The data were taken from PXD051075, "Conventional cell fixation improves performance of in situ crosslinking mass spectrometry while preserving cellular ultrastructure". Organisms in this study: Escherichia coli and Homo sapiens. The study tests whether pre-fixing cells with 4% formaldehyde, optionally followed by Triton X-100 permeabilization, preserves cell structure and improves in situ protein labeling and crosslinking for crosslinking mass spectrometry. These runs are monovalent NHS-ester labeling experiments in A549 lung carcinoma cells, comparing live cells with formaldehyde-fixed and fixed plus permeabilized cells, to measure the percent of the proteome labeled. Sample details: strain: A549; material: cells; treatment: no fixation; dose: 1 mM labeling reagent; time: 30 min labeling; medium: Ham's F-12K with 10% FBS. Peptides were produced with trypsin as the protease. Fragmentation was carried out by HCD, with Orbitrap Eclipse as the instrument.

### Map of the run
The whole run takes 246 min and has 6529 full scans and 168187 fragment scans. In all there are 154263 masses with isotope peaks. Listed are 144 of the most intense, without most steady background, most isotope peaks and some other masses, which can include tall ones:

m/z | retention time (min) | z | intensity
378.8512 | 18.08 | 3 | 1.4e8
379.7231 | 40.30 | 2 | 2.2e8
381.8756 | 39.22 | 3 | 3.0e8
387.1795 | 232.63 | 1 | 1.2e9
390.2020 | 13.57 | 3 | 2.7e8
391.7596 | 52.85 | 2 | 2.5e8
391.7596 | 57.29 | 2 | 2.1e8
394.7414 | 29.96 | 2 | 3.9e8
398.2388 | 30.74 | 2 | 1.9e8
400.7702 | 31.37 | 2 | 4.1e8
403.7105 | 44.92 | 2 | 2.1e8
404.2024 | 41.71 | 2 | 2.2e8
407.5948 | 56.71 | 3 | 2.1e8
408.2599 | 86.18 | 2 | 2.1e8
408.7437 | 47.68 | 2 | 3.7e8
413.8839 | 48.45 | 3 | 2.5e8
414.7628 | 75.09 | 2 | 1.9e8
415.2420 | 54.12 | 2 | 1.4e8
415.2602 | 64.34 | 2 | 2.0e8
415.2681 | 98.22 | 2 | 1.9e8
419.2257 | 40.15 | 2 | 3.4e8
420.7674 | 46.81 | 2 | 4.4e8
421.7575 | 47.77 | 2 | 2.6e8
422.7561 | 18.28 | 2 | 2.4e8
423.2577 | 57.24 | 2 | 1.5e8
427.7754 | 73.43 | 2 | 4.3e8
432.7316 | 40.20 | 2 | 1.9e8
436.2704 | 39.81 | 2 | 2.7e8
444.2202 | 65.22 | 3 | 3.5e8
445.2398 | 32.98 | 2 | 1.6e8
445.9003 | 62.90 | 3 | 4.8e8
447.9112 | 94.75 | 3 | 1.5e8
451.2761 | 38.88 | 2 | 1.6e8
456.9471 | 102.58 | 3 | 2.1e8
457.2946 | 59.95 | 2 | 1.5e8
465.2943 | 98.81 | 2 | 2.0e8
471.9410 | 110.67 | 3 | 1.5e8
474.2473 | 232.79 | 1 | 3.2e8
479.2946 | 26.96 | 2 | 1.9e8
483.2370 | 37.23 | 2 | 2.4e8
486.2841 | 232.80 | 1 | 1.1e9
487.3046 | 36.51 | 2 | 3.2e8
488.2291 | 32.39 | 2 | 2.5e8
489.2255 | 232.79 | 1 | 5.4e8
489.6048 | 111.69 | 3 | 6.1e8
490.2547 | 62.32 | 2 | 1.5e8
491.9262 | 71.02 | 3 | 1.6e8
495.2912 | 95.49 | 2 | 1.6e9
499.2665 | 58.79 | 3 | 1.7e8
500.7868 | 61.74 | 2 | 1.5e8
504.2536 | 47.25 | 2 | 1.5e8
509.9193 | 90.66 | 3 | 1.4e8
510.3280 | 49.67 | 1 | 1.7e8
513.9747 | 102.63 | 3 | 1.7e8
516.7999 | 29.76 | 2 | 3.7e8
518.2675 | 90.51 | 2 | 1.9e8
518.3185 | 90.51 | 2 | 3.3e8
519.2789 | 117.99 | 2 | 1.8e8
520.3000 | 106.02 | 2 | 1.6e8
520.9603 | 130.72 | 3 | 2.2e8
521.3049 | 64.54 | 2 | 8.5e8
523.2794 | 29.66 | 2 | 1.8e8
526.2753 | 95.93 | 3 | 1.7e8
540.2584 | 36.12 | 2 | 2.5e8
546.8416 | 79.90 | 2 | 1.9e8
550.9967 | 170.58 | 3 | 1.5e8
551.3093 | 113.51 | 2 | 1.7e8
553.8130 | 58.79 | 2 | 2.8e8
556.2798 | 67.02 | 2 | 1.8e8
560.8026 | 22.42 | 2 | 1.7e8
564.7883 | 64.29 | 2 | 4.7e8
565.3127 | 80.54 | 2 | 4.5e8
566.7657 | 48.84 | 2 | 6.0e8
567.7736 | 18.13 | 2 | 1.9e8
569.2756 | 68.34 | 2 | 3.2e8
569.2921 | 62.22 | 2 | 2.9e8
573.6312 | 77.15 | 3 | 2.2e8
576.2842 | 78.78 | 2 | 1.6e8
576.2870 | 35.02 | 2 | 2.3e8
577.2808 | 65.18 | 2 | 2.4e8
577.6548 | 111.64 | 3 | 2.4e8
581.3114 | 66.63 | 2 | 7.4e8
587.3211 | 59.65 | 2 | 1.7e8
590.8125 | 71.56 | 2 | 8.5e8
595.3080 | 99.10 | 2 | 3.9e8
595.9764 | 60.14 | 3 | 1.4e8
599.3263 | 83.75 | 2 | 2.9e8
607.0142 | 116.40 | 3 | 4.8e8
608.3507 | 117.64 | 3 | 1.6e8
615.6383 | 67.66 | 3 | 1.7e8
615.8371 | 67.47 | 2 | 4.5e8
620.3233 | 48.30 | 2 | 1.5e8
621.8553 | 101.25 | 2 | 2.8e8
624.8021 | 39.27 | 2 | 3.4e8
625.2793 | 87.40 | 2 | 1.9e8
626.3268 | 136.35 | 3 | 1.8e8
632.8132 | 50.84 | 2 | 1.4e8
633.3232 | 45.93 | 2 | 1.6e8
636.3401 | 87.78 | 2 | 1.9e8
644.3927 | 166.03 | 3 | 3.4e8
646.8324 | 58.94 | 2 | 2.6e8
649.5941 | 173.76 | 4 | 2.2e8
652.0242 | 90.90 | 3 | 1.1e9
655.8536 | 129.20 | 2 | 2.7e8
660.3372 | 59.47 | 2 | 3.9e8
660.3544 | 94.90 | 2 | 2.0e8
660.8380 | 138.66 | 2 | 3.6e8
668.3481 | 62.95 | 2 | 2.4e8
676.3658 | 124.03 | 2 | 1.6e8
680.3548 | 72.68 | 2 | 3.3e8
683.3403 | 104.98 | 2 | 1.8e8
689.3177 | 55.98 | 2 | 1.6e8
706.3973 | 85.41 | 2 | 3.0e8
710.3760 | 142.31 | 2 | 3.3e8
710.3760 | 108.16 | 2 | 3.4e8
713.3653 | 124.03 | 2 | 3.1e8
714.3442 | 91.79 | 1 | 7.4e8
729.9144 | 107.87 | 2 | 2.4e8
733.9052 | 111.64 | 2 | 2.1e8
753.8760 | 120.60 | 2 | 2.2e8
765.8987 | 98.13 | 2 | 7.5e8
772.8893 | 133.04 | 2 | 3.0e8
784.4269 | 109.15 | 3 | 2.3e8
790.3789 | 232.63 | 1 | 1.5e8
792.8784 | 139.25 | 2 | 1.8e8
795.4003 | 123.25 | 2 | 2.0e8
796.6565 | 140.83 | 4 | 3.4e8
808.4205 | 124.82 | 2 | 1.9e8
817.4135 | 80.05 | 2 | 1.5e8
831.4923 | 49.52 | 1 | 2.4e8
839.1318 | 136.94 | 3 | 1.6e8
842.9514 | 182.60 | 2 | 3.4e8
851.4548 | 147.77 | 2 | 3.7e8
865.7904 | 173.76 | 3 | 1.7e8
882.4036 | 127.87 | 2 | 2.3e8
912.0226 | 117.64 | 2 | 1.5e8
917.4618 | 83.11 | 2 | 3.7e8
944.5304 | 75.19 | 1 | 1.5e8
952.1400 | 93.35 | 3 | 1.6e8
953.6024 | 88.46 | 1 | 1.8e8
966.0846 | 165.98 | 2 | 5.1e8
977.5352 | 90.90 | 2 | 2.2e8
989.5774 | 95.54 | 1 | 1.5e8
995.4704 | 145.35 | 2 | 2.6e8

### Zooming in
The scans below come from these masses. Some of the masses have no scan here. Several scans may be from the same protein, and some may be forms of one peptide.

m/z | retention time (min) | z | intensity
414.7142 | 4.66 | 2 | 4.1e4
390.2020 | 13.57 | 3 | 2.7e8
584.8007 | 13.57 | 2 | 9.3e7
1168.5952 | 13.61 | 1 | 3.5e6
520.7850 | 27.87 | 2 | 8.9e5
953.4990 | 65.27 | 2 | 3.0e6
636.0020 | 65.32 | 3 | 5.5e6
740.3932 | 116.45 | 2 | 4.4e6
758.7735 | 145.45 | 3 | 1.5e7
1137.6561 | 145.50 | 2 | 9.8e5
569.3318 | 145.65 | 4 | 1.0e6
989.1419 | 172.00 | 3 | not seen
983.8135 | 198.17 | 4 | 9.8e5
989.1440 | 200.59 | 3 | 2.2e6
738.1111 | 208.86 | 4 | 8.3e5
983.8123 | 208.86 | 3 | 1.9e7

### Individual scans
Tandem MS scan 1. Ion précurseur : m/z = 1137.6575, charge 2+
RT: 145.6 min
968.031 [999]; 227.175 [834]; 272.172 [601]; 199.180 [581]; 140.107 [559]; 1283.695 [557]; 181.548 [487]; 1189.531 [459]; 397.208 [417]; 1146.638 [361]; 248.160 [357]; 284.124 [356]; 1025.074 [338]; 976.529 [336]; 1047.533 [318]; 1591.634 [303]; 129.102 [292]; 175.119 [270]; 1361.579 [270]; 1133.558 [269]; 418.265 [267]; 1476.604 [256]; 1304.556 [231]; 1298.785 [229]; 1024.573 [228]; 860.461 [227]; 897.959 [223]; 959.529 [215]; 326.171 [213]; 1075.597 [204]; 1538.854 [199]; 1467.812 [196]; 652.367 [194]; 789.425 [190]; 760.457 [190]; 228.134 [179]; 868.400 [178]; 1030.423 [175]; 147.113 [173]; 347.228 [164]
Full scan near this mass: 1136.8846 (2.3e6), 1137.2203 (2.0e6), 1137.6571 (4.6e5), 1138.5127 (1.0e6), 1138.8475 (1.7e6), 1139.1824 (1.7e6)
Fragment annotation: [(129.102, "y1-H2O"), (147.113, "y1"), (199.180, "a2"), (227.175, "b2"), (248.160, "y2"), (284.124, "internal PGE"), (347.228, "y3"), (397.208, "internal LPGE"), (418.265, "y4"), (652.367, "internal PGELAK[Propionyl]"), (760.457, "y7"), (968.031, "y18++"), (976.529, "y9"), (1024.573, "y19++"), (1025.074, "y19++ isotope"), (1075.597, "y10"), (1146.638, "y11"), (1283.695, "y12"), (1298.785, "b12"), (1467.812, "y13"), (1538.854, "y14")]
ID: LLLPGELAK[Propionyl]HAVSEGTK[Propionyl]AVTK [high]
Source protein: Histone H2B type 1-H (H2BC9, Q93079) (or a close relative)

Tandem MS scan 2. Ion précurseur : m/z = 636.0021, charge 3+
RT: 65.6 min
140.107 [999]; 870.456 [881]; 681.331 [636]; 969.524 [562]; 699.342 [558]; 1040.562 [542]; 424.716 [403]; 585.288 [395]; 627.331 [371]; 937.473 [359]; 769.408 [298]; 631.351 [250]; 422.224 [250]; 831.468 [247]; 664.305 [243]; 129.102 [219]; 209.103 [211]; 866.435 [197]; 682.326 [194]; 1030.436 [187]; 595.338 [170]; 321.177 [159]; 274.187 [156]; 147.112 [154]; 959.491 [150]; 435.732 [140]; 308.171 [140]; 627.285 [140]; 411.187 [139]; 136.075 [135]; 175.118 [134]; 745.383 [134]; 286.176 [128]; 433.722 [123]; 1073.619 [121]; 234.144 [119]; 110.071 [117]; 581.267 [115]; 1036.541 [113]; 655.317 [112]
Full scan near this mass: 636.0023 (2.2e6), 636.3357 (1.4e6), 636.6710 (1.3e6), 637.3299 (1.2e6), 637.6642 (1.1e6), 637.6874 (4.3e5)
Fragment annotation: [(110.071, "imm. H"), (129.102, "y1-H2O"), (136.075, "imm. Y"), (147.112, "y1"), (209.103, "b2"), (234.144, "y2"), (286.176, "internal TK[Propionyl]"), (308.171, "b3"), (321.177, "y3"), (422.224, "y4"), (424.716, "b8-H2O++"), (433.722, "b8++"), (435.732, "y7++"), (581.267, "b6"), (585.288, "y5"), (664.305, "b7-H2O"), (769.408, "y6"), (866.435, "b8"), (870.456, "y7"), (937.473, "b9"), (969.524, "y8"), (1036.541, "b10"), (1040.562, "y9")]
ID: HAVSEGTK[Propionyl]AVTK[Propionyl]YTSSK [high]
Source protein: Histone H2B type 1-H (H2BC9, Q93079) (or a close relative)

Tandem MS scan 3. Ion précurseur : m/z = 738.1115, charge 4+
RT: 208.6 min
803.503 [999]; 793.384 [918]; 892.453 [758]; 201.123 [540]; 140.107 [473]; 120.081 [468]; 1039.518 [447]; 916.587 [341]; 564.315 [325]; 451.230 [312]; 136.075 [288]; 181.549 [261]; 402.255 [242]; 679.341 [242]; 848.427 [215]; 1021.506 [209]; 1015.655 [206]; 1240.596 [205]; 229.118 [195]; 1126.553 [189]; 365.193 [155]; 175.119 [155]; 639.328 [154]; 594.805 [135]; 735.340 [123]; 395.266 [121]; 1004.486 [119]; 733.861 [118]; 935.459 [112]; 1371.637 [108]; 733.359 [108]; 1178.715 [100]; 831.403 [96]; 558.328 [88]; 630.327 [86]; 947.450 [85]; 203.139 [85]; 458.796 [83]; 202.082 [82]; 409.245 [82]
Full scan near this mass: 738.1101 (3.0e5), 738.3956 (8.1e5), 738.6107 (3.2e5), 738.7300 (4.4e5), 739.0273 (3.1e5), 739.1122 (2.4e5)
Fragment annotation: [(120.081, "imm. F"), (175.119, "y1"), (201.123, "internal IS"), (202.082, "internal NS"), (229.118, "internal DI"), (365.193, "b3"), (451.230, "y3"), (564.315, "y4"), (594.805, "b11-H2O++"), (630.327, "b12-H2O++"), (639.328, "b12++"), (679.341, "y5"), (733.359, "b14++"), (733.861, "prec-NH3++++"), (735.340, "b7"), (793.384, "y6"), (831.403, "b8-NH3"), (848.427, "b8"), (892.453, "y7"), (935.459, "b9"), (947.450, "b18-NH3++"), (1004.486, "b10-H2O"), (1021.506, "y8-H2O"), (1039.518, "y8"), (1126.553, "y9"), (1240.596, "y10"), (1371.637, "y11")]
ID: QVHPDTGISSK[Propionyl]AMGIMNSFVNDIFER [high]
Source protein: Histone H2B type 1-H (H2BC9, Q93079) (or a close relative)

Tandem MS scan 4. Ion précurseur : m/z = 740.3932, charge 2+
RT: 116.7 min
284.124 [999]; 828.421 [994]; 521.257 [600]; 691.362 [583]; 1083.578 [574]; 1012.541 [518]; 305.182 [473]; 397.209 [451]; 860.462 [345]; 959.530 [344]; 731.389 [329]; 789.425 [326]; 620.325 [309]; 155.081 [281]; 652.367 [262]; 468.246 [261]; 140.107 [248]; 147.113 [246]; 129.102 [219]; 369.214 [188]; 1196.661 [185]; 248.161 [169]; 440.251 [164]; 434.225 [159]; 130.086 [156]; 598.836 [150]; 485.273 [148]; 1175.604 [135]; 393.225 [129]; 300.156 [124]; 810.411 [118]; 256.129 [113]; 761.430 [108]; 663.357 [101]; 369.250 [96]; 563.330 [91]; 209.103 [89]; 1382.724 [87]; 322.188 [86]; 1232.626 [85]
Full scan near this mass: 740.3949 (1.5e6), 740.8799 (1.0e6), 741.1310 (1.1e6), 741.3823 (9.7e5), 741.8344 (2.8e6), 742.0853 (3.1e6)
Fragment annotation: [(129.102, "y1-H2O"), (130.086, "y1-NH3"), (147.113, "y1"), (155.081, "b2"), (209.103, "internal HA"), (248.161, "y2"), (256.129, "a3"), (284.124, "b3"), (300.156, "internal GEL"), (305.182, "y3"), (322.188, "internal K[Propionyl]H"), (369.214, "a4"), (369.250, "internal LAK[Propionyl]"), (393.225, "internal AK[Propionyl]H"), (397.209, "b4"), (434.225, "y4"), (440.251, "a5"), (468.246, "b5"), (521.257, "y5"), (598.836, "y11++"), (620.325, "y6"), (652.367, "b6"), (663.357, "y12++"), (691.362, "y7"), (731.389, "prec-H2O++"), (761.430, "a7"), (789.425, "b7"), (810.411, "y8-H2O"), (828.421, "y8"), (860.462, "b8"), (959.530, "b9"), (1012.541, "y9"), (1083.578, "y10"), (1175.604, "b11"), (1196.661, "y11"), (1232.626, "b12"), (1382.724, "y13")]
ID: PGELAK[Propionyl]HAVSEGTK [high]
Source protein: Histone H2B type 1-H (H2BC9, Q93079) (or a close relative)

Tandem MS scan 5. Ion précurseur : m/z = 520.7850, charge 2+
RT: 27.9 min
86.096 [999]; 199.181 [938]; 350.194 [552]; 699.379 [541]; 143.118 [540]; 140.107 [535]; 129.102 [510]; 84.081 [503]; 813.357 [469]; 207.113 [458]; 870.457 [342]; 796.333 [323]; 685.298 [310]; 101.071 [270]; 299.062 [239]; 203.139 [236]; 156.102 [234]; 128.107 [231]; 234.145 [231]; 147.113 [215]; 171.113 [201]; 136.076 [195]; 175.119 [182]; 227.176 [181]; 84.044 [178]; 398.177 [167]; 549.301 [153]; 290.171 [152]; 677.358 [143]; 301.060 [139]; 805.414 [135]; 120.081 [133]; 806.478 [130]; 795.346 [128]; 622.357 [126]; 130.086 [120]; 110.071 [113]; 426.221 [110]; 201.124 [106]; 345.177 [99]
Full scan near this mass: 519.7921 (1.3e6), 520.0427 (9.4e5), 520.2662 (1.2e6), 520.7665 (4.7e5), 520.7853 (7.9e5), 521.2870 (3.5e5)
Fragment annotation: [(84.081, "imm. K-NH3"), (129.102, "y1-H2O"), (130.086, "y1-NH3"), (136.076, "imm. Y"), (143.118, "a2"), (147.113, "y1"), (171.113, "b2"), (234.145, "y2"), (870.457, "y7")]
ID: AVTK[Propionyl]YTSSK [very low]
Source protein: Histone H2B type 1-H (H2BC9, Q93079) (or a close relative), if the peptide is right

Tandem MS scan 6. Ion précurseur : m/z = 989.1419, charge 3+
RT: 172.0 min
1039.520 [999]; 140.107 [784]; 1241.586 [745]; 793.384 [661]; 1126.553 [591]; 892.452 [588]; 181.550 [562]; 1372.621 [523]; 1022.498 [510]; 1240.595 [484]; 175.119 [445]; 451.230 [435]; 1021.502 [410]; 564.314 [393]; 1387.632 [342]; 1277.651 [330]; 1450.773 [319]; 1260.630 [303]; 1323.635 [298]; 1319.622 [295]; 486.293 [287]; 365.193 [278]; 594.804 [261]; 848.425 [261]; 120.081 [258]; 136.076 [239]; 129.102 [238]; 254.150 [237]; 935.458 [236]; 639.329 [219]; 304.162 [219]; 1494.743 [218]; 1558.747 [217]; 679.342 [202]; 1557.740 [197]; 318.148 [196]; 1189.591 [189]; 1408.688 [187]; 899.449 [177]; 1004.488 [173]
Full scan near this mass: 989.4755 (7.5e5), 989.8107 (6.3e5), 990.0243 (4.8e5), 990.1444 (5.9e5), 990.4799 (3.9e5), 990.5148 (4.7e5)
Against scan 3, the neutral mass is about 15.99 Da heavier. Shared peaks include that scan's y3, y4, y5, y6, y7, y8, y9 and y10. Moved by the same mass: that scan's y11 to 1387.632.
Fragment annotation: [(120.081, "imm. F"), (175.119, "y1"), (304.162, "y2"), (318.148, "internal GIM[Oxidation]"), (365.193, "b3"), (451.230, "y3"), (564.314, "y4"), (594.804, "b11-H2O++"), (639.329, "b12++"), (679.342, "y5"), (793.384, "y6"), (848.425, "b8"), (892.452, "y7"), (935.458, "b9"), (1004.488, "b10-H2O"), (1021.502, "y8-H2O"), (1022.498, "b10"), (1039.520, "y8"), (1126.553, "y9"), (1189.591, "b11-NH3"), (1240.595, "y10"), (1260.630, "b12-NH3"), (1277.651, "b12"), (1323.635, "y11-CH4SO"), (1387.632, "y11"), (1408.688, "b13"), (1557.740, "y13"), (1558.747, "y13 isotope")]
ID: QVHPDTGISSK[Propionyl]AMGIM[Oxidation]NSFVNDIFER [high]
Source protein: Histone H2B type 1-H (H2BC9, Q93079) (or a close relative)

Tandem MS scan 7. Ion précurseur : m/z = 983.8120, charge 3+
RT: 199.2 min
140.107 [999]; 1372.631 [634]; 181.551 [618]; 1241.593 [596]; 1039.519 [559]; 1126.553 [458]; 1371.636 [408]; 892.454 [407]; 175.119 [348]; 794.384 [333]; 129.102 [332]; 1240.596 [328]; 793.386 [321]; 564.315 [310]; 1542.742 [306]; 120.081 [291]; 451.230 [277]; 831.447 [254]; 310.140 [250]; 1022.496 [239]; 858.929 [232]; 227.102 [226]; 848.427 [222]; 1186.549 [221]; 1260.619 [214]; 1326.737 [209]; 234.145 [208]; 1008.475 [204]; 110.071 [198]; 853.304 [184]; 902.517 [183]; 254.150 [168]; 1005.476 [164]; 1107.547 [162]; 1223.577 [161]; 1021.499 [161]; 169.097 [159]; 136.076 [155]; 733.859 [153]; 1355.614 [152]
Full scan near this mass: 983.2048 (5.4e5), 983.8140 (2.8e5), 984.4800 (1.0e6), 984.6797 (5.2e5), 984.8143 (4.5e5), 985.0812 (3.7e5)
Fragment annotation: [(110.071, "imm. H"), (120.081, "imm. F"), (175.119, "y1"), (451.230, "y3"), (564.315, "y4"), (733.859, "y12-H2O++"), (793.386, "y6"), (848.427, "b8"), (892.454, "y7"), (1022.496, "b10"), (1039.519, "y8"), (1126.553, "y9"), (1223.577, "y10-NH3"), (1240.596, "y10"), (1241.593, "b23-NH3++"), (1260.619, "b12-NH3"), (1371.636, "y11"), (1372.631, "y11 isotope")]
ID: QVHPDTGISSK[Propionyl]AMGIMNSFVNDIFER [low]
Source protein: Histone H2B type 1-H (H2BC9, Q93079) (or a close relative), if the peptide is right

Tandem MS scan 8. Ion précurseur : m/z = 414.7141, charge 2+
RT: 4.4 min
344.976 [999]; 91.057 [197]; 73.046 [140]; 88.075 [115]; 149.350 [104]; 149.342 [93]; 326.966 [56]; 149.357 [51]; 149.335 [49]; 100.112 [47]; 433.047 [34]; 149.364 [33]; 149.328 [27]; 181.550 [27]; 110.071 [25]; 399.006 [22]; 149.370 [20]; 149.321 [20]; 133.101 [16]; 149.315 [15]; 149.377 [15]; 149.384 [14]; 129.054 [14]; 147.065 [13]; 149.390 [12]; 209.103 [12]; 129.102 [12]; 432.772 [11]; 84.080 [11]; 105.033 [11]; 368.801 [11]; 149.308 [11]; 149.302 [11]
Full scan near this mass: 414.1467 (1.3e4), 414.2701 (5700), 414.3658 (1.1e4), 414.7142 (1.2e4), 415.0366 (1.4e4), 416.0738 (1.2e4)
Fragment annotation: [(84.080, "imm. K-NH3"), (110.071, "imm. H"), (129.102, "y1-H2O"), (209.103, "b2")]
ID: HAVSEGTK [low]
Source protein: Histone H2B type 1-H (H2BC9, Q93079) (or a close relative), if the peptide is right

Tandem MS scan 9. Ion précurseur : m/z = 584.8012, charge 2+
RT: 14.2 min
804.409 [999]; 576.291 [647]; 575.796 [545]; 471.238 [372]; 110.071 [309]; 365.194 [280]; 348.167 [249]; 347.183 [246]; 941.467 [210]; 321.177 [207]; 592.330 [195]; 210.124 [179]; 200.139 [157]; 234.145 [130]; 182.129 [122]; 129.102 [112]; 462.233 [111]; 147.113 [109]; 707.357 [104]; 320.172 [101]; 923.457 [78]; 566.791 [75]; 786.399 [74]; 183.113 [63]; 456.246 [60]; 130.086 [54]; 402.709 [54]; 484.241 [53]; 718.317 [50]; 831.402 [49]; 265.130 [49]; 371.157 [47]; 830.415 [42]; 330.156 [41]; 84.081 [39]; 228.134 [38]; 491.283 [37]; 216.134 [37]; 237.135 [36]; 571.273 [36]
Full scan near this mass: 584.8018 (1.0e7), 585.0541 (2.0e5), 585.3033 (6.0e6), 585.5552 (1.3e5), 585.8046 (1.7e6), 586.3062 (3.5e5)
Fragment annotation: [(84.081, "imm. K-NH3"), (110.071, "imm. H"), (129.102, "y1-H2O"), (130.086, "y1-NH3"), (147.113, "y1"), (200.139, "a2"), (210.124, "b2-H2O"), (216.134, "y2-H2O"), (228.134, "b2"), (234.145, "y2"), (237.135, "internal VH"), (321.177, "y3"), (347.183, "b3-H2O"), (348.167, "b3-NH3"), (365.194, "b3"), (371.157, "internal PDTG"), (402.709, "y8++"), (462.233, "y9-H2O++"), (471.238, "y9++"), (484.241, "internal PDTGI"), (491.283, "y5"), (571.273, "internal PDTGIS"), (575.796, "prec-H2O++"), (576.291, "prec-NH3++"), (592.330, "y6"), (707.357, "y7"), (718.317, "b7-NH3"), (786.399, "y8-H2O"), (804.409, "y8"), (830.415, "b8-H2O"), (831.402, "b8-NH3"), (923.457, "y9-H2O"), (941.467, "y9")]
ID: QVHPDTGISSK [very high]
Source protein: Histone H2B type 1-H (H2BC9, Q93079) (or a close relative)

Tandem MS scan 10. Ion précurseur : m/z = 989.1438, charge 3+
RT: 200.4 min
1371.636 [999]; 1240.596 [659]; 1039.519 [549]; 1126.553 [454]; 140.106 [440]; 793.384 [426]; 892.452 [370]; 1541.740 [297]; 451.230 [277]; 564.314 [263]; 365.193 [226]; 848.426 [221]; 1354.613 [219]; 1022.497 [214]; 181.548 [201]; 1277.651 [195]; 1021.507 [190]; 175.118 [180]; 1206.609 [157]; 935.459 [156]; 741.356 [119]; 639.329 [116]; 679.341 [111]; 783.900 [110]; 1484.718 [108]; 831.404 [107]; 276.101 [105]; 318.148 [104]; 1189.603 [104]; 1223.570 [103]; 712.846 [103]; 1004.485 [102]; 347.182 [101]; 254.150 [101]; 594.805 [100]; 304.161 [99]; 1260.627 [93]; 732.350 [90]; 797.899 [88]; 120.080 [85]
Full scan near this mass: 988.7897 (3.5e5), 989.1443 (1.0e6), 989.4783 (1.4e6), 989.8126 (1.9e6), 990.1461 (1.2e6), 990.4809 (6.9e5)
Same precursor as scan 6, but 28 min later. A modification may sit on another residue here, which would move the fragments between the two sites. Shared peaks include that scan's y3, y4, y5, y6, y7, y8, y9 and y10.
Fragment annotation: [(120.080, "imm. F"), (175.118, "y1"), (276.101, "internal AM[Oxidation]G"), (304.161, "y2"), (318.148, "internal M[Oxidation]GI"), (347.182, "b3-H2O"), (365.193, "b3"), (451.230, "y3"), (564.314, "y4"), (594.805, "b11-H2O++"), (639.329, "b12++"), (679.341, "y5"), (712.846, "b13++"), (732.350, "b14-H2O++"), (741.356, "b14++"), (793.384, "y6"), (797.899, "b15++"), (831.404, "b8-NH3"), (848.426, "b8"), (892.452, "y7"), (935.459, "b9"), (1004.485, "b10-H2O"), (1021.507, "y8-H2O"), (1022.497, "b10"), (1039.519, "y8"), (1126.553, "y9"), (1206.609, "b11"), (1223.570, "y10-NH3"), (1240.596, "y10"), (1260.627, "b12-NH3"), (1277.651, "b12"), (1354.613, "y11-NH3"), (1371.636, "y11"), (1484.718, "y12"), (1541.740, "y13")]
ID: QVHPDTGISSK[Propionyl]AM[Oxidation]GIMNSFVNDIFER [high]
Source protein: Histone H2B type 1-H (H2BC9, Q93079) (or a close relative)

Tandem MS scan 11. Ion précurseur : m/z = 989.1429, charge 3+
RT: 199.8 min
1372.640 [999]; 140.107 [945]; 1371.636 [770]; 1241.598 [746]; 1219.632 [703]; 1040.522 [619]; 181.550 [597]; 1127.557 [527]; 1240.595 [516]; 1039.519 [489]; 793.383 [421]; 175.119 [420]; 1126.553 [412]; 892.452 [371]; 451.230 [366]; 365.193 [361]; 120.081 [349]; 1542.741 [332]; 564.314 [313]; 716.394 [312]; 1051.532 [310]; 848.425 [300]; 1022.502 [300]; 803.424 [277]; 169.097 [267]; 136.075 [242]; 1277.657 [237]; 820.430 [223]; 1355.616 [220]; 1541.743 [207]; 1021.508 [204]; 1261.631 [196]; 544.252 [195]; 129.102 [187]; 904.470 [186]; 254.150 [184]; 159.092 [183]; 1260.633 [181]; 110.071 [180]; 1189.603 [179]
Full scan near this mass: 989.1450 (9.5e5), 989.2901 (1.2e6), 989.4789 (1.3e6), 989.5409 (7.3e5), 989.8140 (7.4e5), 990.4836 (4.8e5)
Same precursor as scan 10. Shared peaks include that scan's y4, y6, y7, y8, y9, y10, y11 and y13.
Fragment annotation: [(110.071, "imm. H"), (120.081, "imm. F"), (175.119, "y1"), (365.193, "b3"), (451.230, "y3"), (564.314, "y4"), (793.383, "y6"), (820.430, "a8"), (848.425, "b8"), (892.452, "y7"), (1021.508, "y8-H2O"), (1039.519, "y8"), (1040.522, "y8 isotope"), (1126.553, "y9"), (1127.557, "y9 isotope"), (1240.595, "y10"), (1241.598, "y10 isotope"), (1277.657, "b12"), (1371.636, "y11"), (1372.640, "y11 isotope"), (1541.743, "y13"), (1542.741, "y13 isotope")]
ID: QVHPDTGISSK[Propionyl]AM[Oxidation]GIMNSFVNDIFER [high]
Source protein: Histone H2B type 1-H (H2BC9, Q93079) (or a close relative)

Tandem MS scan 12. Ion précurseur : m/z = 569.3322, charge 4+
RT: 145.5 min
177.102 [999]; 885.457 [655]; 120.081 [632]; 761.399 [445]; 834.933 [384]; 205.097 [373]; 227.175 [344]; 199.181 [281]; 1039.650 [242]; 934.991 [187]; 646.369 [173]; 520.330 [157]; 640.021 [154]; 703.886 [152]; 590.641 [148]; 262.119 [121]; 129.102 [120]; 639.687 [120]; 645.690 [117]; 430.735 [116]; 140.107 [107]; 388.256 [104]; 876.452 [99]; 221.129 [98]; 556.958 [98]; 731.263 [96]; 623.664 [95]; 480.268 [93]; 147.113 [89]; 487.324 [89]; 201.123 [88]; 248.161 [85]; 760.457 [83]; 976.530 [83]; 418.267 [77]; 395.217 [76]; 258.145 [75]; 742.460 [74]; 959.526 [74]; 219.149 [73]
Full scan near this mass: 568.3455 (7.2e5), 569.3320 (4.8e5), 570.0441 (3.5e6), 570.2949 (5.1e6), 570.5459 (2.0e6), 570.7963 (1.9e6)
Fragment annotation: [(129.102, "y1-H2O"), (147.113, "y1"), (199.181, "a2"), (201.123, "y4-NH3++"), (227.175, "b2"), (248.161, "y2"), (418.267, "y4"), (645.690, "y18+++"), (760.457, "y7"), (959.526, "y18-NH3++"), (976.530, "y9")]
ID: LLLPGELAK[Propionyl]HAVSEGTK[Propionyl]AVTK [very low]
Source protein: Histone H2B type 1-H (H2BC9, Q93079) (or a close relative), if the peptide is right

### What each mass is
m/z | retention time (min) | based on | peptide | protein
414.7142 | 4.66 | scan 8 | HAVSEGTK (uncertain) | H2BC9 (or a close relative), if the peptide is right
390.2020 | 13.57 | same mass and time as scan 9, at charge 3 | QVHPDTGISSK | H2BC9 (or a close relative)
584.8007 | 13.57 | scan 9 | QVHPDTGISSK | H2BC9 (or a close relative)
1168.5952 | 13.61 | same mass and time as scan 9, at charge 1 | QVHPDTGISSK | H2BC9 (or a close relative)
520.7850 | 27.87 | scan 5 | AVTK[Propionyl]YTSSK (only a guess) | H2BC9 (or a close relative), if the peptide is right
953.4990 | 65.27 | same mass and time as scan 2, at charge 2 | HAVSEGTK[Propionyl]AVTK[Propionyl]YTSSK | H2BC9 (or a close relative)
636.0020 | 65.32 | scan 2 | HAVSEGTK[Propionyl]AVTK[Propionyl]YTSSK | H2BC9 (or a close relative)
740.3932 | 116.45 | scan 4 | PGELAK[Propionyl]HAVSEGTK | H2BC9 (or a close relative)
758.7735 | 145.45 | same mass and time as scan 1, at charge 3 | LLLPGELAK[Propionyl]HAVSEGTK[Propionyl]AVTK | H2BC9 (or a close relative)
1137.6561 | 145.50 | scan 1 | LLLPGELAK[Propionyl]HAVSEGTK[Propionyl]AVTK | H2BC9 (or a close relative)
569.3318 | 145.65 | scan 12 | LLLPGELAK[Propionyl]HAVSEGTK[Propionyl]AVTK (only a guess) | H2BC9 (or a close relative), if the peptide is right
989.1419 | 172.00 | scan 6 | QVHPDTGISSK[Propionyl]AMGIM[Oxidation]NSFVNDIFER | H2BC9 (or a close relative)
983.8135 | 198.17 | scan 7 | QVHPDTGISSK[Propionyl]AMGIMNSFVNDIFER (only a guess) | H2BC9 (or a close relative), if the peptide is right
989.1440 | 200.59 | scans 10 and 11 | QVHPDTGISSK[Propionyl]AM[Oxidation]GIMNSFVNDIFER | H2BC9 (or a close relative)
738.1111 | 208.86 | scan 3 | QVHPDTGISSK[Propionyl]AMGIMNSFVNDIFER | H2BC9 (or a close relative)
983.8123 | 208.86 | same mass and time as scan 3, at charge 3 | QVHPDTGISSK[Propionyl]AMGIMNSFVNDIFER | H2BC9 (or a close relative)

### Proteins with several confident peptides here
- Scans 1, 2, 3, 4, 6, 9, 10 and 11: 5 peptides of Histone H2B type 1-H (H2BC9, Q93079). These scans cover residues 48-73 and 101-126 of its 126 residues. Each could also come from a close relative. Scans 5, 7, 8 and 12 may belong here too.